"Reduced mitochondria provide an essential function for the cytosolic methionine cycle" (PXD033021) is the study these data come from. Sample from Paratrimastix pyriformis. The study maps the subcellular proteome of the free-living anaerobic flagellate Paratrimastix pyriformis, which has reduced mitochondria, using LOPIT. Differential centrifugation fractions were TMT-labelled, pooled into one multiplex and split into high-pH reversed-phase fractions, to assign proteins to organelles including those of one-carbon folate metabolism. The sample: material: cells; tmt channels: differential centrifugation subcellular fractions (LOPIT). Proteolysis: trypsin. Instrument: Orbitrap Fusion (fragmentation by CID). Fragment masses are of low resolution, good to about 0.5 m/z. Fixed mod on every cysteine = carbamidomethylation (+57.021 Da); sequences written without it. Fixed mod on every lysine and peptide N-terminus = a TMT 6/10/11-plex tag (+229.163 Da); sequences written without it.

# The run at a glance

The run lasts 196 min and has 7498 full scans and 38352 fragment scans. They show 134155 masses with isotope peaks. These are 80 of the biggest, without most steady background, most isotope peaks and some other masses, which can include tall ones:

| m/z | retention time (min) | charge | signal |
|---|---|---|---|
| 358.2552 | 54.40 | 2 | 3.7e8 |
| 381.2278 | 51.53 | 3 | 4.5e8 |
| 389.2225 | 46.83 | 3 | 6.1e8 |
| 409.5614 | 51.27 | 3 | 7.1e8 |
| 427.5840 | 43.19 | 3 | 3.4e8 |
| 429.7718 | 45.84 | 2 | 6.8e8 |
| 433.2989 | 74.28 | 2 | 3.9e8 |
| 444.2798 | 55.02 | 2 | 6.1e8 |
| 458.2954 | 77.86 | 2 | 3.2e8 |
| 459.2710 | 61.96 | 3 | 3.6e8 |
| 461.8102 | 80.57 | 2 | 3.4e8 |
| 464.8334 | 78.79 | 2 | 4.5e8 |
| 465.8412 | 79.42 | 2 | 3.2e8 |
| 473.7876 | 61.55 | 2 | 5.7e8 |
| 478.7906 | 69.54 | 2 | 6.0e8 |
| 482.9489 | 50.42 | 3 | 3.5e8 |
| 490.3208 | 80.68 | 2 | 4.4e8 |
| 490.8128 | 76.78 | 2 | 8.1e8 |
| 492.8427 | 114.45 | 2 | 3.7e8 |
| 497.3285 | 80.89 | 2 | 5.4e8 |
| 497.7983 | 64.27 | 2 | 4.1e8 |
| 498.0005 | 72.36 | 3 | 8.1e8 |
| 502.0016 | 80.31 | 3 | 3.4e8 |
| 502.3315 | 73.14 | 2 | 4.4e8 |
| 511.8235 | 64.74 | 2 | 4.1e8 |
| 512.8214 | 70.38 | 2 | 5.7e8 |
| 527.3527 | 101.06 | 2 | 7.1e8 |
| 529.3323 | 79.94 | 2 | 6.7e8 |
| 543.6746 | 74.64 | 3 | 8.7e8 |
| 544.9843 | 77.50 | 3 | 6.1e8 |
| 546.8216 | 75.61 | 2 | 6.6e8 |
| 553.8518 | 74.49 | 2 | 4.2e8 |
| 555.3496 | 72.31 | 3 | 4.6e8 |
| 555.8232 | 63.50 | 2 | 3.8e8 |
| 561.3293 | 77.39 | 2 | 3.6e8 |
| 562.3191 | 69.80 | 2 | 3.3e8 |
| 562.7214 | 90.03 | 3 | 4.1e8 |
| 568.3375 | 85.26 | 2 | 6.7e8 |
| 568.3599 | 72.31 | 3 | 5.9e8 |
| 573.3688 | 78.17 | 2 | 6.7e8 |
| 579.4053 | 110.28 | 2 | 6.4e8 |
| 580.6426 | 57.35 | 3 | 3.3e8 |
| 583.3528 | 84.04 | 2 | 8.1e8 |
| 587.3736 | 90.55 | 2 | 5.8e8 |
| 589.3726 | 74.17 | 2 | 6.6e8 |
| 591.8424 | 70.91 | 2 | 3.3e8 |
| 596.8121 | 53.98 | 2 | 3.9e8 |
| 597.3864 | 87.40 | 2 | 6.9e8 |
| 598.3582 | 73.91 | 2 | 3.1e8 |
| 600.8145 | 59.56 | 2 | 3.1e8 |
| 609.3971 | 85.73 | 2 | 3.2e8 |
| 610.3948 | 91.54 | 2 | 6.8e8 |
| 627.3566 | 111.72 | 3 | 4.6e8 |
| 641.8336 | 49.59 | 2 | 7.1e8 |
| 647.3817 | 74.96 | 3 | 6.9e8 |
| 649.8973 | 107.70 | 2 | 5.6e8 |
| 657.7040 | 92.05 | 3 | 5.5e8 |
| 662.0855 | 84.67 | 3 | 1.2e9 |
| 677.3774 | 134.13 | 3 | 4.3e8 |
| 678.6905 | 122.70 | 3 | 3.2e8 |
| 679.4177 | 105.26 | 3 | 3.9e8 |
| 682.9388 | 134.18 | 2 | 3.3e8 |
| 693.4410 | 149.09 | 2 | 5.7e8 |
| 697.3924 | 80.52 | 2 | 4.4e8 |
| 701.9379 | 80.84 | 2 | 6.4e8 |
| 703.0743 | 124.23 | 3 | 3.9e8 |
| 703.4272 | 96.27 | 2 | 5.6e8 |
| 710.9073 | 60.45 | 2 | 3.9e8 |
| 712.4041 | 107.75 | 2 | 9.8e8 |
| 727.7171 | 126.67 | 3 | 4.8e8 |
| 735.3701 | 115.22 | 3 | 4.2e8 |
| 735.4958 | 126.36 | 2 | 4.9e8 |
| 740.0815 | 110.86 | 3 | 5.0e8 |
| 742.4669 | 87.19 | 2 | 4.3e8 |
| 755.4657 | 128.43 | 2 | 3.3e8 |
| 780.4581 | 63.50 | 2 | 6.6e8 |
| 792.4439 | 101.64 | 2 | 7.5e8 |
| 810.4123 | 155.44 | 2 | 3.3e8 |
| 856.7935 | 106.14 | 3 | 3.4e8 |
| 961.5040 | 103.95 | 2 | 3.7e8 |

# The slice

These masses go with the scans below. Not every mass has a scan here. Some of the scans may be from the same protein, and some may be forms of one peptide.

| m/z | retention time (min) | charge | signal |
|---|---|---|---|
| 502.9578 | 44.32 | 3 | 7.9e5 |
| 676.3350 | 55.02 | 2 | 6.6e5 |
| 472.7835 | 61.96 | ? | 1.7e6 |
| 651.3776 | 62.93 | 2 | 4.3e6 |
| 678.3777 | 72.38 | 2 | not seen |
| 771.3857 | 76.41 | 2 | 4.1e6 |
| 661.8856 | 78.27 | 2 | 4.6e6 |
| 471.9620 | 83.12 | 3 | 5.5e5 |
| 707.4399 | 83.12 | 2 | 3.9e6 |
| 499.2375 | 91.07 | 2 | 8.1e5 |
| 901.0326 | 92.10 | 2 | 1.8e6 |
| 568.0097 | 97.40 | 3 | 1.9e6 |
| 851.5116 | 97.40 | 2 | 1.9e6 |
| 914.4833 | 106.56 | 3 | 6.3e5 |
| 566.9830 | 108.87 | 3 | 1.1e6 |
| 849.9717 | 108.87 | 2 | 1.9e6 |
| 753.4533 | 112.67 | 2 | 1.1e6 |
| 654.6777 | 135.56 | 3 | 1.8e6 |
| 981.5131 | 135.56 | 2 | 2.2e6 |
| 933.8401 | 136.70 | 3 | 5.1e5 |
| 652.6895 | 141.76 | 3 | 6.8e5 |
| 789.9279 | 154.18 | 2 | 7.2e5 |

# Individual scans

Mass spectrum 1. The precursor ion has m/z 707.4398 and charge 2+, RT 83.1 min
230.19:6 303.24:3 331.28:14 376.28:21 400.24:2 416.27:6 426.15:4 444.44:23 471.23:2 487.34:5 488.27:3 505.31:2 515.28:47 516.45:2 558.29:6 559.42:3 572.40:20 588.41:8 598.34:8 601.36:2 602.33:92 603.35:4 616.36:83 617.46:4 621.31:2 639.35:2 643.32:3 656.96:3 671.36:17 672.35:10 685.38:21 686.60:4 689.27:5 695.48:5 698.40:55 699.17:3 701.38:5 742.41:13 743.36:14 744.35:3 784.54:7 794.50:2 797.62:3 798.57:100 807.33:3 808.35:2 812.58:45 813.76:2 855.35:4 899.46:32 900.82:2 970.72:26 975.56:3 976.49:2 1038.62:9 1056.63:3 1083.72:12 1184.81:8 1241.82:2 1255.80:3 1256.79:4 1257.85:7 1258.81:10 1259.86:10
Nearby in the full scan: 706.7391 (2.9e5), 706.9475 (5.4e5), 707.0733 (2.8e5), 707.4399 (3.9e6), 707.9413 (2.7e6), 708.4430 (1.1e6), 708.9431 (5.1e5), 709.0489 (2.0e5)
Peak assignments: y(1) 376.28; y(2) 505.31; y(3) 602.33; y(4) 701.38; y(5) 798.57; y(6) 899.46; y(7) 970.72; y(8) 1083.72; b(1) 331.28; b(2) 444.44; b(3) 515.28; b(4) 616.36; b(6) 812.58; b(8) 1038.62; b(4)-H2O 598.34; b(5)-H2O 695.48; b(6)-H2O 794.50; a(1) 303.24; a(2) 416.27; a(4) 588.41; a(5) 685.38; a(6) 784.54; precursor-H2O++ 698.40; b(3) iso1 516.45; y(3) iso1 603.35; b(4) iso1 617.46; b(6) iso1 813.76
Match: TLATPVPEK
Est. probability: 99%

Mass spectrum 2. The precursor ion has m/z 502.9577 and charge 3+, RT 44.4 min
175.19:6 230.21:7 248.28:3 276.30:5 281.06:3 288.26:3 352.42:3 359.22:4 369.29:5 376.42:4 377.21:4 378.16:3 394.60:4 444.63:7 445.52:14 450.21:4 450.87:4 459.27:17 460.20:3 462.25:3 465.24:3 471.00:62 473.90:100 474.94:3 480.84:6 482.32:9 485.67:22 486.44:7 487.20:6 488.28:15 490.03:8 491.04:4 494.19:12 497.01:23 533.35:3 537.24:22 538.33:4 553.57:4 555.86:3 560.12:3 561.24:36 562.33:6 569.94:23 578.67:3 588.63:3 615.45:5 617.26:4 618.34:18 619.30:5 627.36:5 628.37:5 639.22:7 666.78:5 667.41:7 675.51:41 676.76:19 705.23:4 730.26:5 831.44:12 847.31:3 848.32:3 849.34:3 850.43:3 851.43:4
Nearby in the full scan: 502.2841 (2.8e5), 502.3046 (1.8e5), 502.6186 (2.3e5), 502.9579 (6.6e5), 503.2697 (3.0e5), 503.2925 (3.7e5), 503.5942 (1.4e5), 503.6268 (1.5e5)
Peak assignments: y(1) 175.19; y(3) 369.29; y(5) 537.24; y(8)++ 445.52; y(9)++ 473.90; b(3) 561.24; b(7)++ 485.67; b(9)++ 569.94; a(3) 533.35; b(4) or b(10)++ 618.34; precursor-H2O+++ 497.01; b(3) iso1 562.33
Match: TTEGPVRPAPPR
Est. probability: 80%
Also possible: other (20%)

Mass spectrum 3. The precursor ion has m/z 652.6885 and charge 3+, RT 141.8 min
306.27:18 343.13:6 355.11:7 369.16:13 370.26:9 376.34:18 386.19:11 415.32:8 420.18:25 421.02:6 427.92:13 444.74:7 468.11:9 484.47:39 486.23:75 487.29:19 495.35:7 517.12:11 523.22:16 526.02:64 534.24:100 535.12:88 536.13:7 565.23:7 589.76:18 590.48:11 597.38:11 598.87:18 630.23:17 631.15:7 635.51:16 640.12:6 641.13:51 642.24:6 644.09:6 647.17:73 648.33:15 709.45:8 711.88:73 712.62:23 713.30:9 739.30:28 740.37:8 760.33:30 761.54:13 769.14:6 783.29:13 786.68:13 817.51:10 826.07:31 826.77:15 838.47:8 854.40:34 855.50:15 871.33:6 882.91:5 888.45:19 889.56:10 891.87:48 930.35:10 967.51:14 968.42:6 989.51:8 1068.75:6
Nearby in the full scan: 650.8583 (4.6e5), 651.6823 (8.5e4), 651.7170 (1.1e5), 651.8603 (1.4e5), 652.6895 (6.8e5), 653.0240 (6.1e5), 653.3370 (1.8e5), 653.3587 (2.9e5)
Peak assignments: y(3) 420.18; y(4) 534.24; y(6) 760.33; y(7) 888.45; y(7)++ 444.74; y(8) 989.51; y(8)++ 495.35; b(2) 415.32; b(3) 486.23; b(6) 739.30; b(7) 854.40; b(8) 967.51; b(8)++ 484.47; b(10)++ 598.87; b(12)++ 711.88; b(13)++ 769.14; b(14)++ 826.07; b(15)++ 891.87; y(5)-NH3 630.23; y(7)-NH3 871.33; b(4)-H2O 565.23; b(9)-H2O++ 526.02; b(10)-H2O++ 589.76; y(3) iso1 421.02; b(3) iso1 487.29; y(5)-NH3 iso1 631.15; b(6) iso1 740.37; b(7) iso1 855.50; y(7) iso1 889.56; b(8) iso1 968.42
Match: NAAPGVDLTQLLNNMR
Est. probability: 99%

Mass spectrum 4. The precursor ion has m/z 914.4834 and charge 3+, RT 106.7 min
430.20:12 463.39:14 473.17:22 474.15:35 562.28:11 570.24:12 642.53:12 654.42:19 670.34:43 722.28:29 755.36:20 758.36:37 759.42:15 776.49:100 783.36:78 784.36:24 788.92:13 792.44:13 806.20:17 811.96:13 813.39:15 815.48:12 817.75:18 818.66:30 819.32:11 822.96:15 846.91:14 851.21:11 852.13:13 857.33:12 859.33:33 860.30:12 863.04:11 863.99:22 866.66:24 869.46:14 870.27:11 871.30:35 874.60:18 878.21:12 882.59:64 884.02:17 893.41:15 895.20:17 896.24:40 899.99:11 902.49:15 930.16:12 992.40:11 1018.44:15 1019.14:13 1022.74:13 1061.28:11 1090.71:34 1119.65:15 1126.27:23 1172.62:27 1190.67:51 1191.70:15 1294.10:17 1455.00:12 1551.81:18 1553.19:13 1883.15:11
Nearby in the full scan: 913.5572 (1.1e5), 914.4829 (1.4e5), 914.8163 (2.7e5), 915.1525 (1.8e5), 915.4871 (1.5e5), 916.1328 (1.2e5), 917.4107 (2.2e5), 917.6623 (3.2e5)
Peak assignments: y(2) 463.39; y(3) 562.28; y(4) 722.28; y(5) 859.33; y(12) 1551.81; y(12)++ 776.49; y(13)++ 811.96; y(16)++ 992.40; b(5) 758.36; b(6) 871.30; b(7) 1018.44; b(8) 1119.65; b(9) 1190.67; b(18)++ 1090.71; y(10)-H2O++ 670.34; b(9)-H2O 1172.62; a(2) or y(5)++ 430.20; b(5) iso1 759.42; y(5) iso1 860.30; b(9) iso1 1191.70
Match: EVQGDLFTAPPNEALAHCVSK
Est. probability: 99%

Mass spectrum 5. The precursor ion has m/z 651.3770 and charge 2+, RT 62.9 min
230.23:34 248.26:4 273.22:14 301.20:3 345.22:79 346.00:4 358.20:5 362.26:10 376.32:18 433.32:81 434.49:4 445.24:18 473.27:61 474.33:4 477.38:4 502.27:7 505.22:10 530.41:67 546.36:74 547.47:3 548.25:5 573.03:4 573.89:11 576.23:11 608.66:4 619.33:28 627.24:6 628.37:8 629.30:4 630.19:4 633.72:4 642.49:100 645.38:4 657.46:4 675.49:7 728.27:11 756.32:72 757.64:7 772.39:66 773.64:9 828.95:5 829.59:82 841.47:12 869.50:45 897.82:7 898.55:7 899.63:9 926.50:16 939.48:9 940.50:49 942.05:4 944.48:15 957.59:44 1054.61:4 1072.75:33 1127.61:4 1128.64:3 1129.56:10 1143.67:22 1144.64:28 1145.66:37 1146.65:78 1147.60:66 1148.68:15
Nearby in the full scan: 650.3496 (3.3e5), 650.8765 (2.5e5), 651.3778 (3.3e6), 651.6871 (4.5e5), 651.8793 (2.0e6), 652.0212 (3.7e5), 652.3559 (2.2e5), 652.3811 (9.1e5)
Peak assignments: y(1) 376.32; y(2) 433.32; y(3) 546.36; y(4) 675.49; y(5) 772.39; y(6) 829.59; y(7) 957.59; b(1) 345.22; b(2) 473.27; b(3) 530.41; b(4) 627.24; b(5) 756.32; b(6) 869.50; b(7) 926.50; y(1)-H2O 358.20; y(4)-H2O 657.46; y(7)-H2O 939.48; a(2) 445.24; a(3) 502.27; a(6) 841.47; a(7) 898.55; precursor-H2O++ 642.49; y(2) iso1 434.49; b(2) iso1 474.33; y(3) iso1 547.47
Match: DQGPEIGK
Est. probability: 99%

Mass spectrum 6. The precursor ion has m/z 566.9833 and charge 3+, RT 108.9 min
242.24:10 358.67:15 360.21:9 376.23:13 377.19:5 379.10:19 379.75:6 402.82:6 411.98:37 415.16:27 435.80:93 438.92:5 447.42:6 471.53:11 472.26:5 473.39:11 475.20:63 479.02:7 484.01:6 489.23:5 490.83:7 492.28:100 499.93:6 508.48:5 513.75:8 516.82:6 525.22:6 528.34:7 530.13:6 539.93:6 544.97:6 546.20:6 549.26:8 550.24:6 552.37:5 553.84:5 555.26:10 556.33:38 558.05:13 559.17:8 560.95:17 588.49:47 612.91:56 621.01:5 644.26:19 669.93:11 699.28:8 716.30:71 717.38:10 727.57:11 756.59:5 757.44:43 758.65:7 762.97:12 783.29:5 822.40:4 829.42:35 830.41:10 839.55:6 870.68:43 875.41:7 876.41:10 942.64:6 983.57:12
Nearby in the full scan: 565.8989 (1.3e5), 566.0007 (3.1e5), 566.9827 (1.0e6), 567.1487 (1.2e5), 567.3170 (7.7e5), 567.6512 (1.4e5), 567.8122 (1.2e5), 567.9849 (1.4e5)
Peak assignments: y(3) 360.21; y(4) 475.20; y(5) 588.49; y(6) 716.30; y(6)++ 358.67; y(7) 829.42; y(7)++ 415.16; y(8) 942.64; y(9)++ 528.34; y(11)++ 621.01; b(4) 644.26; b(5) 757.44; b(6)++ 435.80; b(7) 983.57; b(7)++ 492.28; b(8)++ 556.33; b(9)++ 612.91; b(11)++ 727.57; b(12)++ 762.97; precursor-H2O+++ 560.95; y(6) iso1 717.38; y(7) iso1 830.41
Match: DNANILLQIDNAR
Est. probability: 99%

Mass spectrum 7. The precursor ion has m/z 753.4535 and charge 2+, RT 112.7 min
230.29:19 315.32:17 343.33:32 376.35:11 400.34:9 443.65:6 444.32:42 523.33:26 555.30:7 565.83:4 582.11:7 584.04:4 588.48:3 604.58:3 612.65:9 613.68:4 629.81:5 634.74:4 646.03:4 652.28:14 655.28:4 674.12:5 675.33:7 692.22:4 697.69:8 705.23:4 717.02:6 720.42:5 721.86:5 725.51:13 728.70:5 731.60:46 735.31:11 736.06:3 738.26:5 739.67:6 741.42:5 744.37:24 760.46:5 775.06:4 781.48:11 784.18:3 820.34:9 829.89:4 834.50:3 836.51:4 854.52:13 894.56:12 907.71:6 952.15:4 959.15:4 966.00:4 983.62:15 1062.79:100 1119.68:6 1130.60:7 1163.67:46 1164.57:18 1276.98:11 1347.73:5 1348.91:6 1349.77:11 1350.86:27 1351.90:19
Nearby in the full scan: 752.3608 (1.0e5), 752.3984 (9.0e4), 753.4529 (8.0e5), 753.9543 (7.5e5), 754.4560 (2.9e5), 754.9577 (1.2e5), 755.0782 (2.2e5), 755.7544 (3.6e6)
Peak assignments: y(1) 376.35; y(3) 652.28; y(4) 781.48; y(5) 894.56; y(7) 1062.79; y(8) 1163.67; b(1) 343.33; b(2) 444.32; b(5) 725.51; b(6) 854.52; b(7) 983.62; b(8) 1130.60; b(6)-H2O 836.51; a(1) 315.32; y(2) or b(3)-H2O 523.33; precursor-H2O++ 744.37; y(8) iso1 1164.57
Match: ITPALEEFK
Est. probability: 99%

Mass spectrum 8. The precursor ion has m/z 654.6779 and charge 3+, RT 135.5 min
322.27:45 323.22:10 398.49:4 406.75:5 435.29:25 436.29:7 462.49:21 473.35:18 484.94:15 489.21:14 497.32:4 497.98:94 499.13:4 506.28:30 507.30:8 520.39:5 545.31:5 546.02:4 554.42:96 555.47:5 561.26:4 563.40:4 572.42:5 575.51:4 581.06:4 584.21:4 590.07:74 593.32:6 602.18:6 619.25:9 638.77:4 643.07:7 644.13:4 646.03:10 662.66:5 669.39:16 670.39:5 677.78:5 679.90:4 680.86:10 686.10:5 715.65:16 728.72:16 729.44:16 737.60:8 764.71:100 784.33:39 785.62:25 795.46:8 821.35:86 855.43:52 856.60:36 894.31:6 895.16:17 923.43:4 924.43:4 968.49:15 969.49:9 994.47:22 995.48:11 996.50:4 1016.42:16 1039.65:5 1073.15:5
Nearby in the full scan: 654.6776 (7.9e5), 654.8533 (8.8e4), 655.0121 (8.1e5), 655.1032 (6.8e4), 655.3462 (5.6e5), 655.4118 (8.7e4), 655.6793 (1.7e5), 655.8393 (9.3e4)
Peak assignments: y(2) 322.27; y(3) 435.29; y(5) 669.39; y(6) 784.33; y(7) 855.43; y(8) 968.49; y(8)++ 484.94; y(9) 1039.65; y(9)++ 520.39; y(10)++ 584.21; y(14)++ 785.62; b(3) 593.32; b(5) 795.46; b(6) 923.43; b(7) 994.47; b(7)++ 497.98; b(8)++ 554.42; b(9)++ 590.07; b(12)++ 764.71; b(13)++ 821.35; b(8)-H2O++ 545.31; y(4) or b(2) 506.28; y(13)++ or b(11)++ 728.72; y(3) iso1 436.29; y(5) iso1 670.39; y(7) iso1 856.60; y(8) iso1 969.49; b(7) iso1 995.48
Match: YLSSDQALADYALFR
Est. probability: 99%

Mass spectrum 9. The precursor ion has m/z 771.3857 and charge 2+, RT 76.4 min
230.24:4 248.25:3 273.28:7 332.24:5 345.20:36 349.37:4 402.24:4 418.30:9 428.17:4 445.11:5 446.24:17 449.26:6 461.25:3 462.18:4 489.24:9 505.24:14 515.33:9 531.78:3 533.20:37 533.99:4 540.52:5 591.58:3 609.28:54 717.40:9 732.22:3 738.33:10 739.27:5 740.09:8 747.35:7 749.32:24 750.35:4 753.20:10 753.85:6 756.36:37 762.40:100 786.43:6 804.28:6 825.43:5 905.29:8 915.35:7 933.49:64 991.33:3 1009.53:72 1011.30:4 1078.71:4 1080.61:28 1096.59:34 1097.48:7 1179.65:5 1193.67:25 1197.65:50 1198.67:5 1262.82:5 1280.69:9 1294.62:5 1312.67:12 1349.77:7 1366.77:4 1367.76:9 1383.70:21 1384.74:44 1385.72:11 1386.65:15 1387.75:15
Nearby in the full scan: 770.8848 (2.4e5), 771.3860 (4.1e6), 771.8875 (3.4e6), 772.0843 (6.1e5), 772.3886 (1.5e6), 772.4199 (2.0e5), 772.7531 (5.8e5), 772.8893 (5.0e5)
Peak assignments: y(4) 462.18; y(5) 609.28; y(6) 738.33; y(7) 825.43; y(9) 1009.53; y(10) 1096.59; y(11) 1197.65; b(1) 345.20; b(2) 446.24; b(3) 533.20; b(5) 717.40; b(7) 933.49; b(8) 1080.61; b(9) 1193.67; b(10) 1280.69; b(11) 1367.76; y(3)-NH3 332.24; y(10)-H2O 1078.71; y(11)-H2O 1179.65; b(2)-H2O 428.17; b(3)-H2O 515.33; b(6)-H2O 786.43; b(11)-H2O 1349.77; a(2) 418.30; a(3) or y(9)++ 505.24; precursor-H2O++ 762.40; y(6) iso1 739.27; y(10) iso1 1097.48; y(11) iso1 1198.67
Match: DTSPSSEFLSSR
Est. probability: 99%

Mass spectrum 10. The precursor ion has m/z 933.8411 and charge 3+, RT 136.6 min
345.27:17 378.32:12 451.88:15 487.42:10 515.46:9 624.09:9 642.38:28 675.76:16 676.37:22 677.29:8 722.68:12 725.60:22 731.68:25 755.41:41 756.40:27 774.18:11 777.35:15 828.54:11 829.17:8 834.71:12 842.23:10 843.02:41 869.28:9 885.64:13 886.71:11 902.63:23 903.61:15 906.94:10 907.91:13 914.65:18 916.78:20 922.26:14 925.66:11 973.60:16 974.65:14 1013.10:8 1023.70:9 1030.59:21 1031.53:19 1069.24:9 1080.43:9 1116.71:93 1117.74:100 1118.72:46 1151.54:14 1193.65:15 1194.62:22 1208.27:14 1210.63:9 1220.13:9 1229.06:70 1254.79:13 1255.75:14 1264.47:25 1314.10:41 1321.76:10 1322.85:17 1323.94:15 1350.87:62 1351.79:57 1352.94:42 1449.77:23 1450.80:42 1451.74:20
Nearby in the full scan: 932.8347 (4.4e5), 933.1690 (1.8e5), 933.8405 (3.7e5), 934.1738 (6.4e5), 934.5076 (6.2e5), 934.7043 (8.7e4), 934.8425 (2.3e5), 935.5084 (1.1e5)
Peak assignments: y(6) 777.35; y(9) 1116.71; y(11) 1350.87; y(11)++ 675.76; y(14)++ 885.64; b(1) 345.27; b(4) 642.38; b(5) 755.41; b(6) 902.63; b(7) 973.60; b(8) 1030.59; b(9) 1193.65; b(10) 1321.76; b(11) 1449.77; b(11)++ 725.60; b(12)++ 774.18; b(17)++ 1069.24; b(20)-H2O++ 1254.79; b(6) iso1 903.61; y(11) iso1 1351.79
Match: DPTVIFAGYQQPHPLENYILVR
Est. probability: 99%

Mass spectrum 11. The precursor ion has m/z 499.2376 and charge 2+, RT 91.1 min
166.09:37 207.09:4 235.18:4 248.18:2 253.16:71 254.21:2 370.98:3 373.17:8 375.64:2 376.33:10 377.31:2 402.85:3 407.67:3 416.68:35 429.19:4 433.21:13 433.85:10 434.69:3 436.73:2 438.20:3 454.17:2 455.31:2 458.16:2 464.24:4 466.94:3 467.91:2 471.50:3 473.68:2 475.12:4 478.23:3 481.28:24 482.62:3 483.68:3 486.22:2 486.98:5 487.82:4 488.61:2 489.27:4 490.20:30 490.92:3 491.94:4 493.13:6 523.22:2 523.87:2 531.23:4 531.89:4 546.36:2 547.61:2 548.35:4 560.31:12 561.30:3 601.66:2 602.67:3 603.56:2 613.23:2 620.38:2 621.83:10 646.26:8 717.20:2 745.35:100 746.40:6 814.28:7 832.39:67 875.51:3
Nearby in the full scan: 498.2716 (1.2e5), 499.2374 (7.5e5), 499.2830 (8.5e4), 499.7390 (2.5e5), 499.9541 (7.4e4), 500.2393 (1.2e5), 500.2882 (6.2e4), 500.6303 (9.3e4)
Peak assignments: y(1) 166.09; y(2) 253.16; b(3) 531.23; b(4) 646.26; b(5) 745.35; b(6) 832.39; y(2)-H2O 235.18; b(6)-H2O 814.28; precursor-H2O++ 490.20; b(5) iso1 746.40
Match: DGEDVSF
Est. probability: 35%
Also possible: other (65%)

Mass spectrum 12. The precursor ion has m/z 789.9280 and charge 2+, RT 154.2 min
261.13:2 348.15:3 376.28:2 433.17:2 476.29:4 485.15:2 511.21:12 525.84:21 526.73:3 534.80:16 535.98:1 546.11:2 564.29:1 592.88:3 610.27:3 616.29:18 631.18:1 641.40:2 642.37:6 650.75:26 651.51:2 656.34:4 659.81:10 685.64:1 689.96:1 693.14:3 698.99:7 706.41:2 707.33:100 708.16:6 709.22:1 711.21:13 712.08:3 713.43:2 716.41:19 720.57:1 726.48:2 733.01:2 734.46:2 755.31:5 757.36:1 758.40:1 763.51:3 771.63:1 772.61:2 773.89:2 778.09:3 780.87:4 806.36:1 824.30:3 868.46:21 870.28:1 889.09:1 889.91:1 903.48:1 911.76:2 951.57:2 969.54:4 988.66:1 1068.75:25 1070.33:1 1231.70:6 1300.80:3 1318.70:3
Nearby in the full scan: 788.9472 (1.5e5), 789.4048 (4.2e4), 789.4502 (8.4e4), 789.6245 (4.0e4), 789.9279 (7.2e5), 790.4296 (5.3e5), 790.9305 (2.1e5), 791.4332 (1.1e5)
Peak assignments: y(2) 261.13; y(3) 348.15; y(4) 511.21; y(5) 610.27; y(6) 711.21; y(7) 824.30; b(4) 656.34; b(5) 755.31; b(6) 868.46; b(7) 969.54; b(8) 1068.75; b(9) 1231.70; b(10) 1318.70; b(10)-H2O 1300.80; precursor-H2O++ 780.87; y(6) iso1 712.08
Match: DDPVVITVYSLE
Est. probability: 99%

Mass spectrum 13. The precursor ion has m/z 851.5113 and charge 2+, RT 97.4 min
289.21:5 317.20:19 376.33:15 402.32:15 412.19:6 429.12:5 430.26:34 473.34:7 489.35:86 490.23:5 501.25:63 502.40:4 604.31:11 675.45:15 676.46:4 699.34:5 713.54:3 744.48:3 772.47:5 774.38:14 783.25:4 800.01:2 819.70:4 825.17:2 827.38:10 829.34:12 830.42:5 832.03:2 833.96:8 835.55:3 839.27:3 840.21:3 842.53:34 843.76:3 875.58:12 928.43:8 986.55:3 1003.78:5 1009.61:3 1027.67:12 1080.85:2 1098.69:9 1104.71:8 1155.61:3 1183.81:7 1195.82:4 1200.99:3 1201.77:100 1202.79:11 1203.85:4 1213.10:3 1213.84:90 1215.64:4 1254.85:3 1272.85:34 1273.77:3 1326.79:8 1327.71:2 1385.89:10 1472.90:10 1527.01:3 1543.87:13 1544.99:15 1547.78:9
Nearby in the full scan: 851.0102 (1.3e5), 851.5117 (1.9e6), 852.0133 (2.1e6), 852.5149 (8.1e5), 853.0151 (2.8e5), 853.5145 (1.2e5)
Peak assignments: y(1) 376.33; y(2) 489.35; y(3) 604.31; y(4) 675.45; y(5) 774.38; y(6) 875.58; y(7) 1003.78; y(8) 1104.71; y(9) 1201.77; y(10) 1272.85; y(11) 1385.89; b(1) 317.20; b(2) 430.26; b(3) 501.25; b(5) 699.34; b(6) 827.38; b(7) 928.43; b(8) 1027.67; b(9) 1098.69; b(10) 1213.84; b(11) 1326.79; y(7)-NH3 986.55; y(9)-H2O 1183.81; y(10)-H2O 1254.85; b(2)-H2O 412.19; b(8)-H2O 1009.61; b(10)-H2O 1195.82; a(1) 289.21; a(2) 402.32; a(3) 473.34; precursor-H2O++ 842.53; y(2) iso1 490.23; y(4) iso1 676.46; y(9) iso1 1202.79; y(10) iso1 1273.77; b(11) iso1 1327.71
Match: SIAPTQTVADLK
Est. probability: 99%

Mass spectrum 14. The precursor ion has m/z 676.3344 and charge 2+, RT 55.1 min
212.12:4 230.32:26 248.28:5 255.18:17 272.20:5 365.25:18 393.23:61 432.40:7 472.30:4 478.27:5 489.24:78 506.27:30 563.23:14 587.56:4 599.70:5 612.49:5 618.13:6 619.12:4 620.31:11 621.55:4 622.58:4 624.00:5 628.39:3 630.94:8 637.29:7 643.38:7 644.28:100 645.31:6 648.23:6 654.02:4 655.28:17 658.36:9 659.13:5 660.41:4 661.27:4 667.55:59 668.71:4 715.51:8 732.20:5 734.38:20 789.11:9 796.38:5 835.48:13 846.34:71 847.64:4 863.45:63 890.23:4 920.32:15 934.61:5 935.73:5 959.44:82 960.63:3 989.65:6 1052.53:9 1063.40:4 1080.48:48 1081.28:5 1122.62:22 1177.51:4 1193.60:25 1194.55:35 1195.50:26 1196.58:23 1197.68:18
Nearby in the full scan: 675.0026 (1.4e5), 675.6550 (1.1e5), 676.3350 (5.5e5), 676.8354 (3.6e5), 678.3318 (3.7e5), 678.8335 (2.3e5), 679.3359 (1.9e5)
Peak assignments: y(2) 272.20; y(4) 489.24; y(6) 732.20; y(7) 789.11; y(8) 846.34; y(9) 959.44; b(1) 393.23; b(2) 506.27; b(3) 563.23; b(4) 620.31; b(5) 734.38; b(6) 863.45; b(7) 920.32; b(8) 1080.48; b(9) 1177.51; y(2)-NH3 255.18; b(8)-NH3 1063.40; a(1) 365.25; a(2) 478.27; a(6) 835.48; a(8) 1052.53; precursor-H2O++ 667.55; y(9) iso1 960.63; b(8) iso1 1081.28
Match: YLGGNEGCPR
Est. probability: 99%

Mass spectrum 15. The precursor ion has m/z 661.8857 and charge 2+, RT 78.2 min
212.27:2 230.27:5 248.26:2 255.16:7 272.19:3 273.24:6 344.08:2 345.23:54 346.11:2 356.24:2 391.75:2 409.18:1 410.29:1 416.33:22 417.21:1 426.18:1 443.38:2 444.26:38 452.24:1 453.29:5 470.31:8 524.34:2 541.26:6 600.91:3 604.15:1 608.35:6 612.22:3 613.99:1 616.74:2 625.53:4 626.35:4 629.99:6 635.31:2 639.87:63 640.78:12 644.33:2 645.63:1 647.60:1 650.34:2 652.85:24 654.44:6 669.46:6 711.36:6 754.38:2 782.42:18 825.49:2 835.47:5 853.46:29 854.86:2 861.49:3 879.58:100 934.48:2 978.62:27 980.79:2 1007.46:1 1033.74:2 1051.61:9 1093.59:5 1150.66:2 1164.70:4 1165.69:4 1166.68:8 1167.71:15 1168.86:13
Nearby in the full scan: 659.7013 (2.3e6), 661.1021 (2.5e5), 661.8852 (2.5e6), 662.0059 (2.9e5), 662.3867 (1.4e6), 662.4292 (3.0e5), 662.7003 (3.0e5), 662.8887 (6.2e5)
Peak assignments: y(2) 272.19; y(4) 470.31; y(6) 612.22; y(7) 669.46; y(9) 879.58; y(10) 978.62; b(1) 345.23; b(2) 444.26; b(4) 654.44; b(5) 711.36; b(7) 853.46; b(9) 1051.61; y(2)-NH3 255.16; y(4)-NH3 453.29; y(9)-H2O 861.49; b(7)-H2O 835.47; a(2) 416.33; a(4) 626.35; a(7) 825.49; y(8) or b(6) 782.42; precursor-H2O++ 652.85
Match: DVPLGAAPTPR
Est. probability: 99%

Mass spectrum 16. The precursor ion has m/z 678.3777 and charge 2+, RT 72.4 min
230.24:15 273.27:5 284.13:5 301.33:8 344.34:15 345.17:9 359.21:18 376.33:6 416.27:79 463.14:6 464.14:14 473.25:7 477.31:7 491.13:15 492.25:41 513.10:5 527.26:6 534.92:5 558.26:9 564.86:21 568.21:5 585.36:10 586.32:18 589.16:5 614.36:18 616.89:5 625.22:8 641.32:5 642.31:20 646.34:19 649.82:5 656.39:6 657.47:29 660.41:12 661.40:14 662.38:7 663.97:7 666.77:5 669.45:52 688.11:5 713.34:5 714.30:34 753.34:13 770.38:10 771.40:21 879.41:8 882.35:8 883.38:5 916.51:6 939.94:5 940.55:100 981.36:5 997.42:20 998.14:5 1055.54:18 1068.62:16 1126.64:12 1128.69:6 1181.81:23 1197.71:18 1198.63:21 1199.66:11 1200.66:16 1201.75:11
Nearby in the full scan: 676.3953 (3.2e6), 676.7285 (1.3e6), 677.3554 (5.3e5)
Peak assignments: y(3) 359.21; y(5) 585.36; y(6) 642.31; y(7) 770.38; y(9) 940.55; y(10) 1055.54; b(1) 301.33; b(2) 416.27; b(3) 473.25; b(4) 586.32; b(5) 714.30; b(6) 771.40; b(8) 997.42; b(9) 1068.62; y(5)-H2O++ 284.13; a(1) 273.27; a(4) 558.26; y(7)-NH3 or b(6)-H2O 753.34; precursor-H2O++ 669.45
Match: ADGLQGPEAIR
Est. probability: 99%

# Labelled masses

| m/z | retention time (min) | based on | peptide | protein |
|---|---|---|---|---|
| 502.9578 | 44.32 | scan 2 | TTEGPVRPAPPR (uncertain) | Microtubule-associated protein (A0ABQ8UXW9), if the peptide is right |
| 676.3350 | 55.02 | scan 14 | YLGGNEGCPR | Microtubule-associated protein (A0ABQ8UXW9) |
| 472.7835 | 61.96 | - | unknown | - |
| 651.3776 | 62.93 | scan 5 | DQGPEIGK | O-acetyl-ADP-ribose deacetylase 1 (A0ABQ8UKV7) |
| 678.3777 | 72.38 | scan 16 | ADGLQGPEAIR | Microtubule-associated protein (A0ABQ8UXW9) |
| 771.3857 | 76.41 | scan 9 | DTSPSSEFLSSR | Thymus-specific serine protease (A0ABQ8U7Y3) |
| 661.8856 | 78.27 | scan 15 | DVPLGAAPTPR | tRNA pseudouridine synthase A (A0ABQ8U9Z4) |
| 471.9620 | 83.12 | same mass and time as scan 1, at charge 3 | TLATPVPEK | tRNA pseudouridine synthase A (A0ABQ8U9Z4) |
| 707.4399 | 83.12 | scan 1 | TLATPVPEK | tRNA pseudouridine synthase A (A0ABQ8U9Z4) |
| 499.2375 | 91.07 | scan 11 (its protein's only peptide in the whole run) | DGEDVSF (only a guess) | B12 binding domain protein (A0ABQ8UFC7), if the peptide is right (rests on one peptide) |
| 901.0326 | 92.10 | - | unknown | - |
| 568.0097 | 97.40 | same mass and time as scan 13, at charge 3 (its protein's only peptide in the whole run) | SIAPTQTVADLK | Very-long-chain enoyl-CoA reductase (A0ABQ8UJM7) (rests on one peptide) |
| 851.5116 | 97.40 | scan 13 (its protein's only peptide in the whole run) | SIAPTQTVADLK | Very-long-chain enoyl-CoA reductase (A0ABQ8UJM7) (rests on one peptide) |
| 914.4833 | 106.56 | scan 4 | EVQGDLFTAPPNEALAHCVSK | O-acetyl-ADP-ribose deacetylase 1 (A0ABQ8UKV7) |
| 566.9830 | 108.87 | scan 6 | DNANILLQIDNAR | KRT10 of Homo sapiens (or a close relative), a contaminant |
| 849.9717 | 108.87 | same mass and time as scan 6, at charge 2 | DNANILLQIDNAR | KRT10 of Homo sapiens (or a close relative), a contaminant |
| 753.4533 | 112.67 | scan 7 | ITPALEEFK | tRNA pseudouridine synthase A (A0ABQ8U9Z4) |
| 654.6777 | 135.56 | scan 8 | YLSSDQALADYALFR | Thymus-specific serine protease (A0ABQ8U7Y3) |
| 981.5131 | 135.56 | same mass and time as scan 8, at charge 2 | YLSSDQALADYALFR | Thymus-specific serine protease (A0ABQ8U7Y3) |
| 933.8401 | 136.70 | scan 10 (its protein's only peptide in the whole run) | DPTVIFAGYQQPHPLENYILVR | RNA polymerase II core subunit (A0ABQ8UW79) (rests on one peptide) |
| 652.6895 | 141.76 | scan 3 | NAAPGVDLTQLLNNMR | KRT10 of Homo sapiens (or a close relative), a contaminant |
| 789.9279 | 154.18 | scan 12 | DDPVVITVYSLE | O-acetyl-ADP-ribose deacetylase 1 (A0ABQ8UKV7) |

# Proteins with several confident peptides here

- Scans 1, 7 and 15: 3 peptides of tRNA pseudouridine synthase A (PAPYR_9914, A0ABQ8U9Z4). These scans cover residues 252-262, 491-499 and 535-543 of its 573 residues.
- Scans 3 and 6: 2 peptides of Keratin, type I cytoskeletal 10 (KRT10, P13645, Homo sapiens), a common contaminant. These scans cover residues 216-228 and 307-322 of its 584 residues.
- Scans 4, 5 and 12: 3 peptides of O-acetyl-ADP-ribose deacetylase 1 (PAPYR_3896, A0ABQ8UKV7). These scans cover residues 5-25, 49-56 and 133-144 of its 144 residues.
- Scans 8 and 9: 2 peptides of Thymus-specific serine protease (PAPYR_9586, A0ABQ8U7Y3). These scans cover residues 136-150 and 332-343 of its 1558 residues.
- Scans 14 and 16: 2 peptides of Microtubule-associated protein (PAPYR_187, A0ABQ8UXW9). These scans cover residues 302-312 and 567-576 of its 801 residues. Scan 2 may belong here too.